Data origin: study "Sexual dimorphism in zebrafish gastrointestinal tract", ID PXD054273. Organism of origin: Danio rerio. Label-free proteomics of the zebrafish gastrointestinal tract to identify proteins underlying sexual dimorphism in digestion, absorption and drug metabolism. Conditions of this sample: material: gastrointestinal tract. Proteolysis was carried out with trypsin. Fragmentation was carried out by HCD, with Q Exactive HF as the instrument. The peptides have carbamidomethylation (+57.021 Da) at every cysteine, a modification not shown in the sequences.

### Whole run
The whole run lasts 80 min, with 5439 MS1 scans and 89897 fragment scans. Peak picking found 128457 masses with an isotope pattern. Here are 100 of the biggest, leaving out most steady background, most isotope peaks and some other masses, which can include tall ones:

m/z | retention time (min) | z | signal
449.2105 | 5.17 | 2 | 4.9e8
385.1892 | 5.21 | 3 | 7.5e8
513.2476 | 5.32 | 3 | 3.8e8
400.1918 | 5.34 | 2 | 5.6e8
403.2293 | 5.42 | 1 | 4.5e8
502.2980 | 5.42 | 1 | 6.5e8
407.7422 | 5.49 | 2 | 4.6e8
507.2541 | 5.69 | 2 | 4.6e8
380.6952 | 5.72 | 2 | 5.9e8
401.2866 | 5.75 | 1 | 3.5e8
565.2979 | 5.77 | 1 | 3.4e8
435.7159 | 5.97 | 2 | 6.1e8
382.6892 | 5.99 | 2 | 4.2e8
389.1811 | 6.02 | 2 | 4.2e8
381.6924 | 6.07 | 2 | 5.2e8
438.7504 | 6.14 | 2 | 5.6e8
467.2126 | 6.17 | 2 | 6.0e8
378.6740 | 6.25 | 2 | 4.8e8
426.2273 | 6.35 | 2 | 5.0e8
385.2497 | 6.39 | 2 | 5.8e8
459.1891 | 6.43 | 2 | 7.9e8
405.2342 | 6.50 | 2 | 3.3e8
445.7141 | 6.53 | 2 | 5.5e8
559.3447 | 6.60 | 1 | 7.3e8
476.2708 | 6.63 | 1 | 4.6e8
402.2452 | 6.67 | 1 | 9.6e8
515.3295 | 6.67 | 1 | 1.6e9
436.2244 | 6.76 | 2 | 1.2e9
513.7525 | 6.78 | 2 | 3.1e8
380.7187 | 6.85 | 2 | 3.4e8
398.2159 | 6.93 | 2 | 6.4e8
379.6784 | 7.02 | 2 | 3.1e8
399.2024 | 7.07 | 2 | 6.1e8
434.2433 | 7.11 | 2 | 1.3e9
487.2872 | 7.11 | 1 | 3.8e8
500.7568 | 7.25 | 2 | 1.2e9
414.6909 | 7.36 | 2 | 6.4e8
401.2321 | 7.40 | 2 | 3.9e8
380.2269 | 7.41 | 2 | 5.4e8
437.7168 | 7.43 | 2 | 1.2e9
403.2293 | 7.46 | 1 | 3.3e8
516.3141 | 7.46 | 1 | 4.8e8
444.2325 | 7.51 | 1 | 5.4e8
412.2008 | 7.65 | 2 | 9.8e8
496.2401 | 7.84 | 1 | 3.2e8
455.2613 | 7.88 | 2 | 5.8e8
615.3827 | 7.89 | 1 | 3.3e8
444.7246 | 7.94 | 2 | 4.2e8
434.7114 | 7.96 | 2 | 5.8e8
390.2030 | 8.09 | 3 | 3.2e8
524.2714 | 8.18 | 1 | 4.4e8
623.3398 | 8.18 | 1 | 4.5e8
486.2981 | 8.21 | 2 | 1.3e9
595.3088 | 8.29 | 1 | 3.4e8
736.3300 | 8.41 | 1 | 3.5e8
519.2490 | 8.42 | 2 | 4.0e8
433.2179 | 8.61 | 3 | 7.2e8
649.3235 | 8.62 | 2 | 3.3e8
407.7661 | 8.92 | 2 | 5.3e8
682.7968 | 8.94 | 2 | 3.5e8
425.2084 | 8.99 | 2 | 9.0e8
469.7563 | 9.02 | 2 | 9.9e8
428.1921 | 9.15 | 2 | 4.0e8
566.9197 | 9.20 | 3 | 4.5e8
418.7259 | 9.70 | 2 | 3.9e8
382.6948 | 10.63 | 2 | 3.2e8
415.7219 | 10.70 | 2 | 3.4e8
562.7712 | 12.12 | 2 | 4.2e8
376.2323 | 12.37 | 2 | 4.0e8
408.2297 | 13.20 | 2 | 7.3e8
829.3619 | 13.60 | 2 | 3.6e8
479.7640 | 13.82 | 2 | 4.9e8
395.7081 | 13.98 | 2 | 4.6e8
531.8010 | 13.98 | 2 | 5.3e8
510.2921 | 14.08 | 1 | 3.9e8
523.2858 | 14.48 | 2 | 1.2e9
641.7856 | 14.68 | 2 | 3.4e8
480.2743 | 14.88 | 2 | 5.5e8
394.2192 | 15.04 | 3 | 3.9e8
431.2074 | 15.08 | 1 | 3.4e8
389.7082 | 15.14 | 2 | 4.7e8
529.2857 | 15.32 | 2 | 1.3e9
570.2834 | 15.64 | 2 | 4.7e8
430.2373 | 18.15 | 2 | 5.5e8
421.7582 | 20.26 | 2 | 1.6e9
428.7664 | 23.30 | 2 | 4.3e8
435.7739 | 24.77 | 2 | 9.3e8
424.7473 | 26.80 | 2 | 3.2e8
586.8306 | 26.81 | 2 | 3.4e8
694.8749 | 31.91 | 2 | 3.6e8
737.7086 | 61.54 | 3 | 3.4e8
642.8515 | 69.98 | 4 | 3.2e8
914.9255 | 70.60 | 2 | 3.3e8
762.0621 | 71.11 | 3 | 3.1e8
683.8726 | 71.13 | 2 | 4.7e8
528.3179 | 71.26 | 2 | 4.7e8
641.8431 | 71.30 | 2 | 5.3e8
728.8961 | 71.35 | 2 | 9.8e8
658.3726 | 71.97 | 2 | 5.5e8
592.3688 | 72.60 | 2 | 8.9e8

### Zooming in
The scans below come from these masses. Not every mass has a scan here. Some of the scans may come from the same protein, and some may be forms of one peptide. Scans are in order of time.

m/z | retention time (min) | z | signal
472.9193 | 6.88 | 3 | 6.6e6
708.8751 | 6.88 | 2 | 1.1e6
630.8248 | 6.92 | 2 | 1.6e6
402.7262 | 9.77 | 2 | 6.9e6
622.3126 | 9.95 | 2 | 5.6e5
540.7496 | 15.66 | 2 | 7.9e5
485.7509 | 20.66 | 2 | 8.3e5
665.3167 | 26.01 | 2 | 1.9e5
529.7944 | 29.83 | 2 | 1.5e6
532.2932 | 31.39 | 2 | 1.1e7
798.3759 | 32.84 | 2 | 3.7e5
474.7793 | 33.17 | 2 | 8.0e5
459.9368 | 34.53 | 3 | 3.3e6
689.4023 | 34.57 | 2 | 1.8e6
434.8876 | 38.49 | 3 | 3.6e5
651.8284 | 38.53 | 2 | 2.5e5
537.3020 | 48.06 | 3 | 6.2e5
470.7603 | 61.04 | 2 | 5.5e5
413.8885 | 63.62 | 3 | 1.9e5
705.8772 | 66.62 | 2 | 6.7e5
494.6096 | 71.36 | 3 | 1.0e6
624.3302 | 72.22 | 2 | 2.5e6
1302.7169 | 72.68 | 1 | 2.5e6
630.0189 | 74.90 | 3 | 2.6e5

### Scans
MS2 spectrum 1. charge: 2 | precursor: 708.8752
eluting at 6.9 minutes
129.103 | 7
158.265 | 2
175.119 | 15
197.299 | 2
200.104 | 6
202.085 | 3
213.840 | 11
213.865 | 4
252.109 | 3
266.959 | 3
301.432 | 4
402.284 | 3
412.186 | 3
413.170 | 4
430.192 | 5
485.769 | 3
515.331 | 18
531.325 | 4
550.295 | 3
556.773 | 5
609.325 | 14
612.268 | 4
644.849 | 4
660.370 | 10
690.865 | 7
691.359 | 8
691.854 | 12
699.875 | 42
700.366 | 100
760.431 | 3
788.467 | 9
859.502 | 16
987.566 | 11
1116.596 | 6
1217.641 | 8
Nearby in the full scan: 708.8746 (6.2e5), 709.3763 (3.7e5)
Matches:
1. QATEQAKEEVKR, 0.99
Fragment ions:
m/z 175.12: y1
m/z 200.10: b2
m/z 402.28: y3
m/z 412.19: b4-H2O
m/z 413.17: b4-NH3
m/z 430.19: b4
m/z 485.77: y8-NH3 2+
m/z 531.33: y4
m/z 550.30: y9-NH3 2+
m/z 609.33: y10 2+
m/z 612.27: b6-NH3
m/z 644.85: y11 2+
m/z 660.37: y5
m/z 699.88: p-H2O 2+
m/z 700.37: p-NH3 2+
m/z 788.47: y6
m/z 859.50: y7
m/z 987.57: y8
m/z 1116.60: y9
m/z 1217.64: y10

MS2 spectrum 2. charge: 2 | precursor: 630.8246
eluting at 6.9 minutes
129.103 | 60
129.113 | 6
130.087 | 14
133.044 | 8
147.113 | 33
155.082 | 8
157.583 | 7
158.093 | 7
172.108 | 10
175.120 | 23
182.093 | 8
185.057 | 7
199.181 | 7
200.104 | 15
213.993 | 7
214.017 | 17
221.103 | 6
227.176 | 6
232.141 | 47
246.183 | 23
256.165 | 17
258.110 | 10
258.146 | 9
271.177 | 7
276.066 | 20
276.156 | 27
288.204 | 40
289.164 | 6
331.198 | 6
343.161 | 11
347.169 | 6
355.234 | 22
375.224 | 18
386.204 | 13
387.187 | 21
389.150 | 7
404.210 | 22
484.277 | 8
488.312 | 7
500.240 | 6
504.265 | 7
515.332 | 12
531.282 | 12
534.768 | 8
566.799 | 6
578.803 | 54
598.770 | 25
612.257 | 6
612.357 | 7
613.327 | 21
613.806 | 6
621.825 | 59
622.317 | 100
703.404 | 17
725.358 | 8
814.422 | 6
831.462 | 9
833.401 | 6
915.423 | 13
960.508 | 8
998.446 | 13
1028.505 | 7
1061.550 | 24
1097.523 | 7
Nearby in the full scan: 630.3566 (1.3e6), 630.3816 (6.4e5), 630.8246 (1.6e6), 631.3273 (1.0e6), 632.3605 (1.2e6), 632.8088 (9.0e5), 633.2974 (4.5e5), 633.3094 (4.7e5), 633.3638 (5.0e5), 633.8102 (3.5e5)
Against scan 1, the neutral mass is about 156.10 Da lighter. Shared peaks include scan 1's b2. Shifted by that mass: that scan's y3 to 246.18 (y2 here), y4 to 375.22 (y3 here), y5 to 504.27 (y4 here), y7 to 703.40 (y6 here), y8 to 831.46 (y7 here).
Matches:
1. QATEQAKEEVK, 0.99
Fragment ions:
m/z 129.10: y1-H2O
m/z 130.09: y1-NH3
m/z 147.11: y1
m/z 172.11: a2
m/z 182.09: b2-H2O
m/z 200.10: b2
m/z 246.18: y2
m/z 375.22: y3
m/z 387.19: int KEE
m/z 504.27: y4
m/z 531.28: y9 2+
m/z 566.80: y10 2+
m/z 612.26: b6-NH3
m/z 621.83: p-H2O 2+
m/z 622.32: p-NH3 2+
m/z 703.40: y6
m/z 814.42: y7-NH3
m/z 831.46: y7
m/z 960.51: y8
m/z 998.45: b9-NH3
m/z 1061.55: y9
m/z 1097.52: b10-NH3

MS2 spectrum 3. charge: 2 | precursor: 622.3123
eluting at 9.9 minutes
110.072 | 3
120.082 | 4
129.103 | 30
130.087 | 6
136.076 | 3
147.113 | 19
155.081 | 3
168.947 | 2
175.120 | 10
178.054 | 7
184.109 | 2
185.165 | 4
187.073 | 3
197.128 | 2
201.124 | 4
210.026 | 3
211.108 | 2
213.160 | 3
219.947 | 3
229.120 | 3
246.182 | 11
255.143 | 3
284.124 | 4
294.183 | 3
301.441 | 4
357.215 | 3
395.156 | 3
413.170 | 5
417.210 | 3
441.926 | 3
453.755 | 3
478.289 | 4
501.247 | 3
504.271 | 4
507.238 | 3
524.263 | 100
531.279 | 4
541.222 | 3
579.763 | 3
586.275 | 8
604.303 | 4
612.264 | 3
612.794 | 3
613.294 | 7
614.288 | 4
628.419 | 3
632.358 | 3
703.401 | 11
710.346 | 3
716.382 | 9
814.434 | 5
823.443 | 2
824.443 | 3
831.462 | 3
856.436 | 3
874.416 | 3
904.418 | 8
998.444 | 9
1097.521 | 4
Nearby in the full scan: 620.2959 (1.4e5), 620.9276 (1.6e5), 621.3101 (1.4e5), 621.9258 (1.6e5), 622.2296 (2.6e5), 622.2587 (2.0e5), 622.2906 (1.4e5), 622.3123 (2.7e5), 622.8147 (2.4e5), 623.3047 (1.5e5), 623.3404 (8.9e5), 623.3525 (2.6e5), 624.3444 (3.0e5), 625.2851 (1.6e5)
Compared with scan 2, the neutral mass is about 17.02 Da lighter. The peaks in common include scan 2's y1, y2, y4, y6, y7 and y9 2+.
Matches:
1. (pyro)-QATEQAKEEVK, 0.99
Fragment ions:
m/z 129.10: y1-H2O
m/z 130.09: y1-NH3
m/z 147.11: y1
m/z 155.08: a2
m/z 246.18: y2
m/z 284.12: b3
m/z 357.22: y3-H2O
m/z 395.16: b4-H2O
m/z 413.17: b4
m/z 504.27: y4
m/z 531.28: y9 2+
m/z 541.22: b5
m/z 612.26: b6
m/z 632.36: y5
m/z 703.40: y6
m/z 814.43: y7-NH3
m/z 831.46: y7
m/z 998.44: b9
m/z 1097.52: b10

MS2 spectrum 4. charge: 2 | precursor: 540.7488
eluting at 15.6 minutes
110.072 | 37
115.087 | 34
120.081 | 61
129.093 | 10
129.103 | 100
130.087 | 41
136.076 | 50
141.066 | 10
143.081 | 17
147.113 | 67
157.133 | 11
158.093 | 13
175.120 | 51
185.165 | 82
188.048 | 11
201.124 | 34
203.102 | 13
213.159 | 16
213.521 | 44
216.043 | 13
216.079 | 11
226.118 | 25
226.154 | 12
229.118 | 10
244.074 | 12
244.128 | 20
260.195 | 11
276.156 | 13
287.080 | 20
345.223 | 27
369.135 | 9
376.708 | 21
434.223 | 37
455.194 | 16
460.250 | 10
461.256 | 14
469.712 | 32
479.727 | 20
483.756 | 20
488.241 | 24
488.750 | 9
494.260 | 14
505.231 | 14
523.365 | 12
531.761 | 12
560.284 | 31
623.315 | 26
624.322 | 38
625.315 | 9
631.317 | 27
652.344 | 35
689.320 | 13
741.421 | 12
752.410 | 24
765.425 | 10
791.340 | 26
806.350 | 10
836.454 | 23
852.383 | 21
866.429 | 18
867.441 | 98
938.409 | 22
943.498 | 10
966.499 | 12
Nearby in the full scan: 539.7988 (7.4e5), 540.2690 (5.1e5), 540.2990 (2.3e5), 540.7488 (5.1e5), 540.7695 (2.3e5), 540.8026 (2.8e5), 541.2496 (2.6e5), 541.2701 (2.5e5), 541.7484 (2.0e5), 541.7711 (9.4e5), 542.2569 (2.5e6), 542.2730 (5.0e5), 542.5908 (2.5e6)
Matches:
1. AAFCHAFEK, 0.99
Fragment ions:
m/z 110.07: Imm-H
m/z 115.09: a2
m/z 120.08: Imm-F
m/z 129.10: y1-H2O
m/z 130.09: y1-NH3
m/z 143.08: b2
m/z 147.11: y1
m/z 276.16: y2
m/z 369.14: int CHA
m/z 469.71: y7 2+
m/z 494.26: y4
m/z 505.23: y8 2+
m/z 631.32: y5
m/z 791.34: y6
m/z 938.41: y7

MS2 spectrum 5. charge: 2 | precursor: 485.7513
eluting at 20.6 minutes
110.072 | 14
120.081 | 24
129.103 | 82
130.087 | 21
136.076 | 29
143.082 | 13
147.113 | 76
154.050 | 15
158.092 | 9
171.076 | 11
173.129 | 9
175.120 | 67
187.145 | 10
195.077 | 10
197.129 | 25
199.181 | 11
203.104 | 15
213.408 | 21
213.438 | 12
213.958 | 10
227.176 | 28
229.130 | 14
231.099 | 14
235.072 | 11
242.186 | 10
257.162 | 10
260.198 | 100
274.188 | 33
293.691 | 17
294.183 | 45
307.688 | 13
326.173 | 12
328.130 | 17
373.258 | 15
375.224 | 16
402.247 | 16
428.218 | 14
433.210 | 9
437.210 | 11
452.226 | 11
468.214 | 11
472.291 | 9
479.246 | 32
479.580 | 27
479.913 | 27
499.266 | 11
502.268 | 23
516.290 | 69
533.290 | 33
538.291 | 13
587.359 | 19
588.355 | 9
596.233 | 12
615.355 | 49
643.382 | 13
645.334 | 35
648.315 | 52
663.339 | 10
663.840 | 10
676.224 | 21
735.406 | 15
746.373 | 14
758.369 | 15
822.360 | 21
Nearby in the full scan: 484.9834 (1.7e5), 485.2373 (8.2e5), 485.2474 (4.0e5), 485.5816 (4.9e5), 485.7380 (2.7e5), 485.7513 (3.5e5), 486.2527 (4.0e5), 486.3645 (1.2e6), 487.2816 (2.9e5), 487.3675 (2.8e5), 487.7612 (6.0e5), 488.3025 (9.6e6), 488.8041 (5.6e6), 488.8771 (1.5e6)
Matches:
1. (pyro)-QLTENQVR, 0.60
2. (pyro)-QITENQVR, 0.35
I/L variants: identical fragment masses.
Fragment ions (first sequence):
m/z 158.09: y1-NH3
m/z 175.12: y1
m/z 197.13: a2
m/z 257.16: y2-NH3
m/z 274.19: y2
m/z 326.17: b3
m/z 402.25: y3
m/z 499.27: y4-NH3
m/z 516.29: y4
m/z 645.33: y5

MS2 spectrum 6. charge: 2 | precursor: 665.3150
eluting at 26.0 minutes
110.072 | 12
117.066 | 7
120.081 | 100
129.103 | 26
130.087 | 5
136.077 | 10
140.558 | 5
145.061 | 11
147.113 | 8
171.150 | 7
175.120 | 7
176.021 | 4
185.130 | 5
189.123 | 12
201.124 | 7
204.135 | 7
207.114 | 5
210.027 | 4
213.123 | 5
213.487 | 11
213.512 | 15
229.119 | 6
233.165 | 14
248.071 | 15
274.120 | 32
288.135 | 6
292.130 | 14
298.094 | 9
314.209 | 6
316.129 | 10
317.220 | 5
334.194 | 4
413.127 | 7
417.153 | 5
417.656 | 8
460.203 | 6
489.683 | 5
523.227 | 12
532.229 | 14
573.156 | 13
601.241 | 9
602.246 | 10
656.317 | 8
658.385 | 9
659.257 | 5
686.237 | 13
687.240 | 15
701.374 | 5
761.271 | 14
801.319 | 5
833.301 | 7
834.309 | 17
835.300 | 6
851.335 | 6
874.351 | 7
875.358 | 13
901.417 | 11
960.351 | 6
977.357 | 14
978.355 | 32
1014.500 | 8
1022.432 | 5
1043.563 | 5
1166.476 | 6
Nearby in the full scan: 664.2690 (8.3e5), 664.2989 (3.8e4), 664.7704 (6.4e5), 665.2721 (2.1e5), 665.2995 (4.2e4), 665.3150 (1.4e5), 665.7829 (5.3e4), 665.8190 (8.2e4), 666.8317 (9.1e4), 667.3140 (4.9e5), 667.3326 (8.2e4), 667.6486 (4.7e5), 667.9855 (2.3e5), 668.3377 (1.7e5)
Matches:
1. EWIECSHAIGK, 0.90
Fragment ions:
m/z 110.07: Imm-H
m/z 129.10: y1-H2O
m/z 130.09: y1-NH3
m/z 147.11: y1
m/z 204.14: y2
m/z 288.14: a2
m/z 316.13: b2
m/z 317.22: y3
m/z 656.32: p-H2O 2+
m/z 901.42: y8
m/z 1014.50: y9

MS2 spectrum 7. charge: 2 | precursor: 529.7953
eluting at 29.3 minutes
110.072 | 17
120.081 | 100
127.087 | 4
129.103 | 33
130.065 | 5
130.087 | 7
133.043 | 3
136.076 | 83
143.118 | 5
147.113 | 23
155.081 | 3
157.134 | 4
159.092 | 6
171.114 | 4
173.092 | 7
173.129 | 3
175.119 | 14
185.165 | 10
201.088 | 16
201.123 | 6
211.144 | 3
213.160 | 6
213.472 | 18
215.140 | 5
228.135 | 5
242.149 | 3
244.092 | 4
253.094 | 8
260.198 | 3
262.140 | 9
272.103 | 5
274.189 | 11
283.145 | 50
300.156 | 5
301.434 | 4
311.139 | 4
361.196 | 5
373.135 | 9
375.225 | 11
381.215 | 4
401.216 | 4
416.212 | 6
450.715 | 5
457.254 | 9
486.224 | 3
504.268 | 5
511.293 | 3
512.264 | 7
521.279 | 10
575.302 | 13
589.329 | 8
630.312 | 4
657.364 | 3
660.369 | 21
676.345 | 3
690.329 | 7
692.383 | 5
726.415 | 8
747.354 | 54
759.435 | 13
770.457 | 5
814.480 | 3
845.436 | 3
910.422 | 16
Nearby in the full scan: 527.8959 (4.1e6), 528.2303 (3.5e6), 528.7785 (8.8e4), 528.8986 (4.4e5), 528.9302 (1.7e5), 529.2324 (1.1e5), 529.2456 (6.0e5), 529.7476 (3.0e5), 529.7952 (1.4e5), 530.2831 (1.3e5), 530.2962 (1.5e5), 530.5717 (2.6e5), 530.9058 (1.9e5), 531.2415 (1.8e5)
Matches:
1. EAVVAISDVR, 0.90
Fragment ions:
m/z 173.09: a2
m/z 175.12: y1
m/z 201.09: b2
m/z 274.19: y2
m/z 300.16: b3
m/z 381.22: b4-H2O
m/z 521.28: p-NH3 2+
m/z 589.33: y5
m/z 660.37: y6
m/z 759.44: y7
Probably mixed in: FYGDAELDK, 2+, precursor 529.25. Ions: y1 147.11, y2 262.14, b2 311.14, y3 375.23, y4 504.27, y5 575.30, y6 690.33, y7 747.35, y8 910.42

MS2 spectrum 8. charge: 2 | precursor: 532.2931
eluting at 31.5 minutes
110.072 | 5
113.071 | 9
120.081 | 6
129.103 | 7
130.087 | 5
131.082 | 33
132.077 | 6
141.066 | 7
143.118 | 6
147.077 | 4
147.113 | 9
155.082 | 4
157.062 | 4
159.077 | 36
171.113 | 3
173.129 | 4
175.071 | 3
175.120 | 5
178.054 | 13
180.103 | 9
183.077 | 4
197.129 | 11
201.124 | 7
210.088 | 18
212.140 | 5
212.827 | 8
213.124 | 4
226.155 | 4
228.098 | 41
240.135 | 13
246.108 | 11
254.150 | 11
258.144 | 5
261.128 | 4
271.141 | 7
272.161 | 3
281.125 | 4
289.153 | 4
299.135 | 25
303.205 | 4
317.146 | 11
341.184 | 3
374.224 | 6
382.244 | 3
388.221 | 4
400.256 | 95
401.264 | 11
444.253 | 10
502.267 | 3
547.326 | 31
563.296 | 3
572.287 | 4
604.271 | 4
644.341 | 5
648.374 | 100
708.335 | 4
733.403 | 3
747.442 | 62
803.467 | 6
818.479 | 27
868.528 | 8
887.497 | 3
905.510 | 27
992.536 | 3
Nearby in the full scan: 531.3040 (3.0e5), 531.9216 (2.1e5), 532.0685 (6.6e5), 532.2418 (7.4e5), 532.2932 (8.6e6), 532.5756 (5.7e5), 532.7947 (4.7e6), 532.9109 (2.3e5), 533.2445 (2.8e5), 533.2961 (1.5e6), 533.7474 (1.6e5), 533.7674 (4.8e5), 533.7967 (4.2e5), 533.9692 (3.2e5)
Matches:
1. ASSAVTFPGVK, 0.99
Fragment ions:
m/z 120.08: Imm-F
m/z 129.10: y1-H2O
m/z 130.09: y1-NH3
m/z 131.08: a2
m/z 141.07: b2-H2O
m/z 143.12: int AV-CO
m/z 147.08: int SS-CO
m/z 147.11: y1
m/z 155.08: int PG
m/z 157.06: int SS-H2O
m/z 159.08: b2
m/z 171.11: int AV
m/z 173.13: int VT-CO
m/z 175.07: int SS
m/z 201.12: int VT
m/z 228.10: b3-H2O
m/z 240.14: int SAV-H2O
m/z 246.11: b3
m/z 254.15: int PGV
m/z 258.14: int SAV
m/z 272.16: int AVT
m/z 289.15: a4
m/z 299.14: b4-H2O
m/z 303.21: y3
m/z 317.15: b4
m/z 374.22: y7 2+
m/z 382.24: y4-H2O
m/z 400.26: y4
m/z 444.25: y9-H2O 2+
m/z 547.33: y5
m/z 648.37: y6
m/z 747.44: y7
m/z 818.48: y8
m/z 887.50: y9-H2O
m/z 905.51: y9
m/z 992.54: y10

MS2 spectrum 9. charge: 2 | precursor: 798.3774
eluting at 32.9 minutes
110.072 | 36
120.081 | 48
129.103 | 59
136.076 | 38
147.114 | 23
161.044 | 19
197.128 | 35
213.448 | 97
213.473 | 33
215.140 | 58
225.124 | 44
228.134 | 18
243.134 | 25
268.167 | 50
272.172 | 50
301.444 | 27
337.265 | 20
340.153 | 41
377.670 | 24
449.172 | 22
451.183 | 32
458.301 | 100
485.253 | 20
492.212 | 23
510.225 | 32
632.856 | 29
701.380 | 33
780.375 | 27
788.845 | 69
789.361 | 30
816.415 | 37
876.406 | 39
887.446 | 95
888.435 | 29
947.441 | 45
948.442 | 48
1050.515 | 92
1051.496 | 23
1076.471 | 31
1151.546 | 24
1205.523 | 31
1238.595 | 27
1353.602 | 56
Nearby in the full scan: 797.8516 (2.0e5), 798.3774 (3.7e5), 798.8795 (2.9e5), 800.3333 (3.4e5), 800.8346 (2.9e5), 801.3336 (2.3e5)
Matches:
1. ELDSTYADQDPTLK, 0.99
Fragment ions:
m/z 129.10: y1-H2O
m/z 136.08: Imm-Y
m/z 147.11: y1
m/z 215.14: a2
m/z 225.12: b2-H2O
m/z 243.13: b2
m/z 340.15: b3-H2O
m/z 451.18: int TYAD
m/z 458.30: y4
m/z 701.38: y6
m/z 789.36: p-H2O 2+
m/z 816.42: y7
m/z 887.45: y8
m/z 1050.52: y9
m/z 1151.55: y10
m/z 1238.60: y11
m/z 1353.60: y12

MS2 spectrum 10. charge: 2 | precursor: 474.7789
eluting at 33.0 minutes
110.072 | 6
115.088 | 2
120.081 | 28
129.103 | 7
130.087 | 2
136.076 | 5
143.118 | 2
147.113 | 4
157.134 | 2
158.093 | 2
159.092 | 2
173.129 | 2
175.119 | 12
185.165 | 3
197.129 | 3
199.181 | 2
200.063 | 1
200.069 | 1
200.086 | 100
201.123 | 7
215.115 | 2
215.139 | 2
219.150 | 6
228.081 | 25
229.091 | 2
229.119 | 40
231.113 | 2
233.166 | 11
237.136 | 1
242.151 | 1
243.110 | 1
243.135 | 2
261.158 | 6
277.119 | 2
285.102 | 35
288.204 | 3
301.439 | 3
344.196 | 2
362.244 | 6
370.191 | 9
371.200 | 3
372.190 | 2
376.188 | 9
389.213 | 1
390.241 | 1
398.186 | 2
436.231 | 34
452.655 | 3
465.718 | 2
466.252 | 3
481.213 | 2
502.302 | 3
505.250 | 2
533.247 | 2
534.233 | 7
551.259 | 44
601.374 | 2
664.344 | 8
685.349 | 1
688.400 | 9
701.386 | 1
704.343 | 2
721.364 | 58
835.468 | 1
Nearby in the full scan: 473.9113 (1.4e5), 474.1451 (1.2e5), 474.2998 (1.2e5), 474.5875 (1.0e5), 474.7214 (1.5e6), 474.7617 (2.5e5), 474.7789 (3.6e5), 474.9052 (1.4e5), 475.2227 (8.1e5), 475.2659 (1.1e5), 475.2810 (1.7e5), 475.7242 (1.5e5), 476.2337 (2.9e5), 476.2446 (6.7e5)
Matches:
1. LFSVIQNK, 0.90
Fragment ions:
m/z 120.08: Imm-F
m/z 129.10: y1-H2O
m/z 130.09: y1-NH3
m/z 147.11: y1
m/z 233.17: a2
m/z 243.14: y4-NH3 2+
m/z 261.16: b2
m/z 372.19: y3-NH3
m/z 389.21: y3
m/z 502.30: y4
m/z 601.37: y5
m/z 688.40: b6
m/z 835.47: y7

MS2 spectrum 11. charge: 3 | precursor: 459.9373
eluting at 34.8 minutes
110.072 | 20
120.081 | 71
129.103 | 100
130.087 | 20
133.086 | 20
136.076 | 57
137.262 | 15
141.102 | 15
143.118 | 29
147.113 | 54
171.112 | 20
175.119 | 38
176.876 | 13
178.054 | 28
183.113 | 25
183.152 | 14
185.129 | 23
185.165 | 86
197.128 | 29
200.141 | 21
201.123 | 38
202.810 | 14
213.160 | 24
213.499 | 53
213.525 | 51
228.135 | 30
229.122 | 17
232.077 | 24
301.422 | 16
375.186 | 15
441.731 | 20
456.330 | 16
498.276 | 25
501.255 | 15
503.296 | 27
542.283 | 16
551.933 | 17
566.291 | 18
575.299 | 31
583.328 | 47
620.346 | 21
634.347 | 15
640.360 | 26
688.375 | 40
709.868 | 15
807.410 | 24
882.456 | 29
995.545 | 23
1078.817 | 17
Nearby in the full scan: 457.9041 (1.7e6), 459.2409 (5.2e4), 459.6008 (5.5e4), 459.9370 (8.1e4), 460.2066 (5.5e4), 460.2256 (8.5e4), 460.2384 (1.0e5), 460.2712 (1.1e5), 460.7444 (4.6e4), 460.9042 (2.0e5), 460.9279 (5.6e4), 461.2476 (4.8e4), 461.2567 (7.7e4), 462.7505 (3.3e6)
Matches:
1. VLAVLNQHLNTR, 0.99
Fragment ions:
m/z 110.07: Imm-H
m/z 175.12: y1
m/z 185.17: a2
m/z 213.16: b2
m/z 441.73: y7 2+
m/z 498.28: y8 2+
m/z 503.30: y4
m/z 583.33: y10 2+
m/z 640.36: y5
m/z 882.46: y7
m/z 995.55: y8

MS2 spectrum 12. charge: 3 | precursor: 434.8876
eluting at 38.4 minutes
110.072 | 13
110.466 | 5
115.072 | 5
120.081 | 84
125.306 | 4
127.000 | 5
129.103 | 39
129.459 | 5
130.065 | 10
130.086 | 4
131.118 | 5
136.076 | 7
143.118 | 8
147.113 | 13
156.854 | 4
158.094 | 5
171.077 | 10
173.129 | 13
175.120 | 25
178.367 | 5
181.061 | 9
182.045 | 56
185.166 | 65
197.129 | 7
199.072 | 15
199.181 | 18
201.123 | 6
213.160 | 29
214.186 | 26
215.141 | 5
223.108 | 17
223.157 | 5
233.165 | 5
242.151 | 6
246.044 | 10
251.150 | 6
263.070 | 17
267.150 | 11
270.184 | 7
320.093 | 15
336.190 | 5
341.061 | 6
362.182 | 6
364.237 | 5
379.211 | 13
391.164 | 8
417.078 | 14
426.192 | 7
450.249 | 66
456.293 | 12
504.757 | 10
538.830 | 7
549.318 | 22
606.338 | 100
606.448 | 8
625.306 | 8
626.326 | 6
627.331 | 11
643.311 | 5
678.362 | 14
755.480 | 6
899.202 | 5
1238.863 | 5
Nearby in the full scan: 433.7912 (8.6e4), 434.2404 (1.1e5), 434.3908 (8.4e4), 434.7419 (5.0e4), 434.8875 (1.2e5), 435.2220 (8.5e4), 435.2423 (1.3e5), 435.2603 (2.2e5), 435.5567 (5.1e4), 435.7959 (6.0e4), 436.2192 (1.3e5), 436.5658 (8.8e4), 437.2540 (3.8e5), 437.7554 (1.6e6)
Matches:
1. FFSDKEVFQR, 0.98
Fragment ions:
m/z 120.08: Imm-F
m/z 158.09: y1-NH3
m/z 175.12: y1
m/z 267.15: a2
m/z 450.25: y3
m/z 504.76: y8 2+
m/z 549.32: y4
m/z 625.31: b5
m/z 678.36: y5

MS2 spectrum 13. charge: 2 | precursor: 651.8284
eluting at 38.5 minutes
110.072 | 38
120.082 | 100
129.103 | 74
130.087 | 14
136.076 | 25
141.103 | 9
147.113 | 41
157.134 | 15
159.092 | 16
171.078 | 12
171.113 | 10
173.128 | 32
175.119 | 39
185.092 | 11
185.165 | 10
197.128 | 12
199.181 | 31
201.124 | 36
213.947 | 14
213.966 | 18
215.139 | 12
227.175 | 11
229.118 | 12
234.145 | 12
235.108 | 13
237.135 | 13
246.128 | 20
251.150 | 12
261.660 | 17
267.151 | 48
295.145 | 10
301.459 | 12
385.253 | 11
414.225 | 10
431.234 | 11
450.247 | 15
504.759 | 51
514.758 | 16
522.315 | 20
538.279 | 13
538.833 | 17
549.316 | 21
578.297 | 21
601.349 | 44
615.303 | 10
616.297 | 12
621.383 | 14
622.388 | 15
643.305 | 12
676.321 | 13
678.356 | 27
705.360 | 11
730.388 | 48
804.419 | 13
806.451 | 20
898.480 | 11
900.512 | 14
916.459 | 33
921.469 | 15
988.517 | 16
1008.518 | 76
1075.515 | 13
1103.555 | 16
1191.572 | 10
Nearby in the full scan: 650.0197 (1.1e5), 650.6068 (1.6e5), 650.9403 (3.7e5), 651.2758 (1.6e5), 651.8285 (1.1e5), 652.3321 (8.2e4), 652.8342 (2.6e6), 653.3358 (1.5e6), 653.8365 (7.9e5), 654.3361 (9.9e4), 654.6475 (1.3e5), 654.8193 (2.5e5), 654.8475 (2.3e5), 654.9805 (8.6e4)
The same neutral mass as scan 12, at another charge and at about the same time. The peaks in common include that scan's y1, y3, y4, y5 and y8 2+.
Matches:
1. FFSDKEVFQR, 0.99
Fragment ions:
m/z 120.08: Imm-F
m/z 175.12: y1
m/z 267.15: a2
m/z 295.15: b2
m/z 450.25: y3
m/z 504.76: y8 2+
m/z 549.32: y4
m/z 578.30: y9 2+
m/z 678.36: y5
m/z 806.45: y6
m/z 921.47: y7
m/z 1008.52: y8

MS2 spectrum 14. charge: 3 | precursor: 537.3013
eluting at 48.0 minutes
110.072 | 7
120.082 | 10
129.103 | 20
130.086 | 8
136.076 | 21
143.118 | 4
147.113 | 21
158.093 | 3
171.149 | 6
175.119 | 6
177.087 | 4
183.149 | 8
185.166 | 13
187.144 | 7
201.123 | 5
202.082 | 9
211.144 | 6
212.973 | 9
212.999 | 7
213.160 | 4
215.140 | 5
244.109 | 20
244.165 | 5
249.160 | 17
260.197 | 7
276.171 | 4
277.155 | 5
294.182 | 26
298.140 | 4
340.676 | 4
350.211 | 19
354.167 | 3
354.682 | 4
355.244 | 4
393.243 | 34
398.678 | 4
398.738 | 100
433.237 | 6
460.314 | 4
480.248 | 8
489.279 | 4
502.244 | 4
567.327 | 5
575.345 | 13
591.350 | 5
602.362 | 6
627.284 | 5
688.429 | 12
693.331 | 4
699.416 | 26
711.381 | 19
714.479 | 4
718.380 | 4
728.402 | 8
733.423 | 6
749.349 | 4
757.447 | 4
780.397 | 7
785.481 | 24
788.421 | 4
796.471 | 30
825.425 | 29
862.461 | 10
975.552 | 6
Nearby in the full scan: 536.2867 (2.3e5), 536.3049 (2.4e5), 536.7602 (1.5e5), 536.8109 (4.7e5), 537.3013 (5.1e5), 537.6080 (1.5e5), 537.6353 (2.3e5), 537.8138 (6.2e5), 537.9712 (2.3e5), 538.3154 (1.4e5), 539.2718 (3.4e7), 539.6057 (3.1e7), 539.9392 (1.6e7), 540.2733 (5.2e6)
Matches:
1. VVRPDSGNPLDTVLK, 0.99
Fragment ions:
m/z 129.10: y1-H2O
m/z 130.09: y1-NH3
m/z 147.11: y1
m/z 171.15: a2
m/z 260.20: y2
m/z 355.24: b3
m/z 393.24: y7 2+
m/z 460.31: y4
m/z 567.33: b5
m/z 575.35: y5
m/z 688.43: y6
m/z 711.38: b7
m/z 785.48: y7
m/z 825.43: b8

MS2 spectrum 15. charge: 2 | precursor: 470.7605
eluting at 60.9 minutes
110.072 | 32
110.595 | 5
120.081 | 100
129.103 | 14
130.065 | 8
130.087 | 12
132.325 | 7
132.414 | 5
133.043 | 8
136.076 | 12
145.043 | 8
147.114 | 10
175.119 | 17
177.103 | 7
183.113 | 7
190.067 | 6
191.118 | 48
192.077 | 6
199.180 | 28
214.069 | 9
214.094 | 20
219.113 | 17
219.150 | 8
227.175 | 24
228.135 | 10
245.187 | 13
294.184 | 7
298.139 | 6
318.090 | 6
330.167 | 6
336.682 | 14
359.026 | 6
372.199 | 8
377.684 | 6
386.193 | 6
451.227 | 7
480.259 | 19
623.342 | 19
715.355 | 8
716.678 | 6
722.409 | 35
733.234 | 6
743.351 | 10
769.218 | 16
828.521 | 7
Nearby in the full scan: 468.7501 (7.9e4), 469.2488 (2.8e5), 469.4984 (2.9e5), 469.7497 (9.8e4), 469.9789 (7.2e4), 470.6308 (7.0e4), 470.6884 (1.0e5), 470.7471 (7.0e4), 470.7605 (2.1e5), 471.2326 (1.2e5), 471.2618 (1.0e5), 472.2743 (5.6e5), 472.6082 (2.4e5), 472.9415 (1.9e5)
Matches:
1. AFVSELFK, 0.65
Fragment ions:
m/z 120.08: Imm-F
m/z 129.10: y1-H2O
m/z 130.09: y1-NH3
m/z 147.11: y1
m/z 191.12: a2
m/z 219.11: b2
m/z 294.18: y2
m/z 330.17: int SEL
m/z 623.34: y5
m/z 722.41: y6

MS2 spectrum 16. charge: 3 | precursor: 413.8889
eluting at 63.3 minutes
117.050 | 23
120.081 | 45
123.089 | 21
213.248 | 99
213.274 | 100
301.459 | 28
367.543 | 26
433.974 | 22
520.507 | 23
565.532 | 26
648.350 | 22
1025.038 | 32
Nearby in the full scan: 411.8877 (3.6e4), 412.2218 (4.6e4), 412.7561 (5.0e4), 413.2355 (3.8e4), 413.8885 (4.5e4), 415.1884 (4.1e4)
Matches:
1. RTVYQM(ox)ALNK, 0.35
Fragment ions:
m/z 648.35: b5

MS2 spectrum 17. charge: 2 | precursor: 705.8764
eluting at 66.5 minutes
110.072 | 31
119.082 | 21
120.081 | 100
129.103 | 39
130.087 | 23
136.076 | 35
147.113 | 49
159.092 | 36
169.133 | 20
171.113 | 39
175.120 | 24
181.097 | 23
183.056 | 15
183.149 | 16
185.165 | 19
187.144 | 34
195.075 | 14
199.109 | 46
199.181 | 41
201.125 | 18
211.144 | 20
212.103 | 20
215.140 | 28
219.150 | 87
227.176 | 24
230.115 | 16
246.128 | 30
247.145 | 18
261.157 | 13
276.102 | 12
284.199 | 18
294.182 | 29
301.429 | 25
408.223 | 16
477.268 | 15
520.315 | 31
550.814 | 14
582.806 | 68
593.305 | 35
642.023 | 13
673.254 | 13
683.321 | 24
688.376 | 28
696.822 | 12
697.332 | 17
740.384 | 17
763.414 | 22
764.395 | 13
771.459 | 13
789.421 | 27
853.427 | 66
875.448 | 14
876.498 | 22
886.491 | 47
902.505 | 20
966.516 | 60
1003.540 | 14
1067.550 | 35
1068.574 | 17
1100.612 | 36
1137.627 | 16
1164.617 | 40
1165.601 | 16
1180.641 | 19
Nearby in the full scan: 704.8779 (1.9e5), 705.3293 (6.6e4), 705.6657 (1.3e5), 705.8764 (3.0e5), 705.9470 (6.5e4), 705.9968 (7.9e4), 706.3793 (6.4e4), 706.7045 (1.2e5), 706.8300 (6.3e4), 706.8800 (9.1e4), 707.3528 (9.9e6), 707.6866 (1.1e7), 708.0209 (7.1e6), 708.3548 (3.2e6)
Matches:
1. VFPTLGIM(ox)QFNK, 0.99
Fragment ions:
m/z 120.08: Imm-F
m/z 129.10: y1-H2O
m/z 130.09: y1-NH3
m/z 147.11: y1
m/z 219.15: a2
m/z 247.15: b2
m/z 261.16: y2
m/z 284.20: int LGI
m/z 408.22: y3
m/z 550.81: y10-CH4SO 2+
m/z 582.81: y10 2+
m/z 683.32: y5
m/z 853.43: y7
m/z 966.52: y8
m/z 1003.54: b9
m/z 1067.55: y9
m/z 1100.61: y10-CH4SO
m/z 1164.62: y10

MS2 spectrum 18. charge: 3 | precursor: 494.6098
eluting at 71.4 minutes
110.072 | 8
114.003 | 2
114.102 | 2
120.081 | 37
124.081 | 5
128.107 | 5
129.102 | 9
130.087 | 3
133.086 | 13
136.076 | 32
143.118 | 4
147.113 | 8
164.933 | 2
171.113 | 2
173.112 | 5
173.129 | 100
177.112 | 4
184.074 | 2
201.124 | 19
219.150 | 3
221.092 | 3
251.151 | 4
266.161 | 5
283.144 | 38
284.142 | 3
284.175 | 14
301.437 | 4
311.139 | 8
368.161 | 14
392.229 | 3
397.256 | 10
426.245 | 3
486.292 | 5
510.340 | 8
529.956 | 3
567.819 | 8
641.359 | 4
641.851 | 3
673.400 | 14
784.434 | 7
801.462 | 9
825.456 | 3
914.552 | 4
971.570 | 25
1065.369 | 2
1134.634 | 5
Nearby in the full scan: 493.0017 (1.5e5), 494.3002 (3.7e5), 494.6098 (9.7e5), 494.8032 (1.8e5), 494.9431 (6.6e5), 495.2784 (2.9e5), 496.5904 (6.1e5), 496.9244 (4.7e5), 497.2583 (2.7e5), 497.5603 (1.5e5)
Matches:
1. TVFYGLQYILHK, 0.99
Fragment ions:
m/z 110.07: Imm-H
m/z 120.08: Imm-F
m/z 129.10: y1-H2O
m/z 130.09: y1-NH3
m/z 136.08: Imm-Y
m/z 143.12: int GL-CO
m/z 147.11: y1
m/z 171.11: int GL
m/z 173.13: a2
m/z 201.12: b2
m/z 221.09: int YG
m/z 251.15: int LH
m/z 266.16: y2-H2O
m/z 283.14: int FY-CO
m/z 284.18: y2
m/z 311.14: int FY
m/z 368.16: int FYG
m/z 397.26: y3
m/z 486.29: y8 2+
m/z 510.34: y4
m/z 567.82: y9 2+
m/z 641.36: y10 2+
m/z 673.40: y5
m/z 784.43: y6-NH3
m/z 801.46: y6
m/z 914.55: y7
m/z 971.57: y8
m/z 1134.63: y9

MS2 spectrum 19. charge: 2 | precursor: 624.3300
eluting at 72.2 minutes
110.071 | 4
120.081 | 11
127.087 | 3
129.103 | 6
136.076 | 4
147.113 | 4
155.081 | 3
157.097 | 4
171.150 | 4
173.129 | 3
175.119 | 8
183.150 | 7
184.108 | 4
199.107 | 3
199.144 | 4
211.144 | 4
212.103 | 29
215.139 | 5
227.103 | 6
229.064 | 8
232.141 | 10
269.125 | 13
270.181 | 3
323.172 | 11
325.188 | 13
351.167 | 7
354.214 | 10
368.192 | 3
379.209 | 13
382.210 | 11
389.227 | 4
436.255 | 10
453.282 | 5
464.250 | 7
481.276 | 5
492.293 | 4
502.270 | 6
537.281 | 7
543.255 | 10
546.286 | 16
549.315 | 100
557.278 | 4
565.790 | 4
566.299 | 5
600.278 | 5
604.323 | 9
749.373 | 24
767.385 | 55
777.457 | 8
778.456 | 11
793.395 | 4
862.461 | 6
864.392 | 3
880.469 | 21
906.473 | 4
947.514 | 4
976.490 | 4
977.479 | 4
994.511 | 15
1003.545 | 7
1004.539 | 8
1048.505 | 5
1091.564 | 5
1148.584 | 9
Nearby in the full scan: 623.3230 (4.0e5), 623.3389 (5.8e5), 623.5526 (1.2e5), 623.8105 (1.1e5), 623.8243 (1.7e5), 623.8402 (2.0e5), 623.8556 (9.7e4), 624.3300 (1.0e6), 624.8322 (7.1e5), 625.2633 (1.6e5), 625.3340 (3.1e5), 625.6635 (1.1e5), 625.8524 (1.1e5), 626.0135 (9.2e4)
Matches:
1. VGPNLW(diox)GLFGR, 0.90
Fragment ions:
m/z 120.08: Imm-F
m/z 127.09: int GP-CO
m/z 129.10: a2
m/z 155.08: int GP
m/z 157.10: b2
m/z 175.12: y1
m/z 184.11: int PN-CO
m/z 212.10: int PN
m/z 232.14: y2
m/z 269.13: int GPN
m/z 325.19: int PNL
m/z 351.17: b4-NH3
m/z 368.19: b4
m/z 379.21: y3
m/z 382.21: int GPNL
m/z 453.28: a5
m/z 464.25: b5-NH3
m/z 481.28: b5
m/z 492.29: y4
m/z 502.27: int LW(diox)GL
m/z 543.26: int PNLW(diox)
m/z 546.29: y9 2+
m/z 549.32: y5
m/z 600.28: int PNLW(diox)G
m/z 767.39: y6
m/z 880.47: y7
m/z 977.48: y8-NH3
m/z 994.51: y8
m/z 1091.56: y9
m/z 1148.58: y10

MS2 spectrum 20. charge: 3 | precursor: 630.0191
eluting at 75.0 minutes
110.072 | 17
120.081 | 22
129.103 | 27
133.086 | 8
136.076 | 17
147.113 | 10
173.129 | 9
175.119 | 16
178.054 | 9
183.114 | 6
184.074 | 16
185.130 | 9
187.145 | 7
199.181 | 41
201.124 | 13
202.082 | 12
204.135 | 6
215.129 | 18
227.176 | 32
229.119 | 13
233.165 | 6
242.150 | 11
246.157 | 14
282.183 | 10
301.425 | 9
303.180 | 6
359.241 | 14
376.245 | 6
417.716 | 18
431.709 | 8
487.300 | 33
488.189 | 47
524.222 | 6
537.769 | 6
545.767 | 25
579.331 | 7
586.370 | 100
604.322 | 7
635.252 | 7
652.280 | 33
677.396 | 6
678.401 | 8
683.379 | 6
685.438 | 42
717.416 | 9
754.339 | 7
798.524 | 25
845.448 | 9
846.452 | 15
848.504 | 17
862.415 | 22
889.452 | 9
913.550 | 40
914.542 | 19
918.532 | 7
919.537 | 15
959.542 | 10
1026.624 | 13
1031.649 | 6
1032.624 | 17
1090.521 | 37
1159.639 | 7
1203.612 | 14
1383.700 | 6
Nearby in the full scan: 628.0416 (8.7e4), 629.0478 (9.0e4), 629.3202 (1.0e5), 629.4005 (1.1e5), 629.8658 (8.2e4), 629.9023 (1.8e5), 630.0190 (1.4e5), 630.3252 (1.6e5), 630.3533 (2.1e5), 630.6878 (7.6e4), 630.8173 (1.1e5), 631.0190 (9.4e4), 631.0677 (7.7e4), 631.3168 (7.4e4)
Matches:
1. NSNAHQPLLDLVVQLAR, 0.99
Fragment ions:
m/z 110.07: Imm-H
m/z 175.12: y1
m/z 184.07: b2-H2O
m/z 185.13: int LA
m/z 199.18: int LL-CO
m/z 201.12: int LD-CO
m/z 202.08: b2
m/z 227.18: int LL
m/z 229.12: int LD
m/z 242.15: int QL
m/z 246.16: y2
m/z 359.24: y3
m/z 431.71: b8 2+
m/z 487.30: y4
m/z 524.22: b5
m/z 545.77: b10 2+
m/z 586.37: y5
m/z 635.25: b6-NH3
m/z 652.28: b6
m/z 685.44: y6
m/z 798.52: y7
m/z 862.42: b8
m/z 913.55: y8
m/z 1026.62: y9
m/z 1090.52: b10
m/z 1203.61: b11

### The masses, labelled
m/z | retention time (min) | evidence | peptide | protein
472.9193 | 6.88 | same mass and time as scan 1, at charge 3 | QATEQAKEEVKR | eef1g
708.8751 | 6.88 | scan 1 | QATEQAKEEVKR | eef1g
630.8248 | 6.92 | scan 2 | QATEQAKEEVK | eef1g
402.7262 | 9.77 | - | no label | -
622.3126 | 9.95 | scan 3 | (pyro)-QATEQAKEEVK | eef1g
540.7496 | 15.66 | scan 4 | AAFCHAFEK | ndufs5
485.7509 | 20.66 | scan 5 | (pyro)-QLTENQVR (I or L uncertain) | a variant or close relative of ppp2cab
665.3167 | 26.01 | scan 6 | EWIECSHAIGK | ndufs5
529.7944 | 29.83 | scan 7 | EAVVAISDVR | adpgk
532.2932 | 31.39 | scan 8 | ASSAVTFPGVK | slc43a2b
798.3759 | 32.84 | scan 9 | ELDSTYADQDPTLK | utp20
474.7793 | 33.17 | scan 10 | LFSVIQNK | utp20
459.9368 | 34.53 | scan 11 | VLAVLNQHLNTR | eef1g
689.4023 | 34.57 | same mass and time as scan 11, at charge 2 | VLAVLNQHLNTR | eef1g
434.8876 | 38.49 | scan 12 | FFSDKEVFQR | adpgk
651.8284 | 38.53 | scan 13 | FFSDKEVFQR | adpgk
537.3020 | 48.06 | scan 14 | VVRPDSGNPLDTVLK | nampt1
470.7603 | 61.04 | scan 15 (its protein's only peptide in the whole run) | AFVSELFK (uncertain) | Thyroglobulin (A0A193GP06), if the peptide is right (rests on one peptide)
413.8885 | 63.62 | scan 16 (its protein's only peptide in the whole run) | RTVYQM(ox)ALNK (only a guess) | shank1, if the peptide is right (rests on one peptide)
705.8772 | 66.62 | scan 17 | VFPTLGIM(ox)QFNK | eef1g
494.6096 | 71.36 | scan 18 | TVFYGLQYILHK | nampt1
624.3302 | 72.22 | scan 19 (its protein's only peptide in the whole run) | VGPNLW(diox)GLFGR | cyc (rests on one peptide)
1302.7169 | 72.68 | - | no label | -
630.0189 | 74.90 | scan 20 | NSNAHQPLLDLVVQLAR | utp20

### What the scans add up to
- Scans 1, 2, 3, 11 and 17: 4 peptides of Elongation factor 1-gamma (eef1g, Q6PE25). These scans cover residues 114-149 of its 442 residues.
- Scans 4 and 6: 2 peptides of NADH dehydrogenase [ubiquinone] iron-sulfur protein 5 (ndufs5, Q502P6). These scans cover residues 30-49 of its 106 residues.
- Scans 7, 12 and 13: 2 peptides of ADP-dependent glucokinase isoform X1 (adpgk, A0AC58IVE4). These scans cover residues 132-141 and 280-289 of its 498 residues.
- Scans 9, 10 and 20: 3 peptides of Small subunit processome component 20 homolog isoform X1 (utp20, A0AA54FQ89). These scans cover residues 102-118, 1404-1411 and 2686-2699 of its 2794 residues.
- Scans 14 and 18: 2 peptides of Nicotinamide phosphoribosyltransferase (nampt1, E7F8T6). These scans cover residues 58-69 and 310-324 of its 493 residues.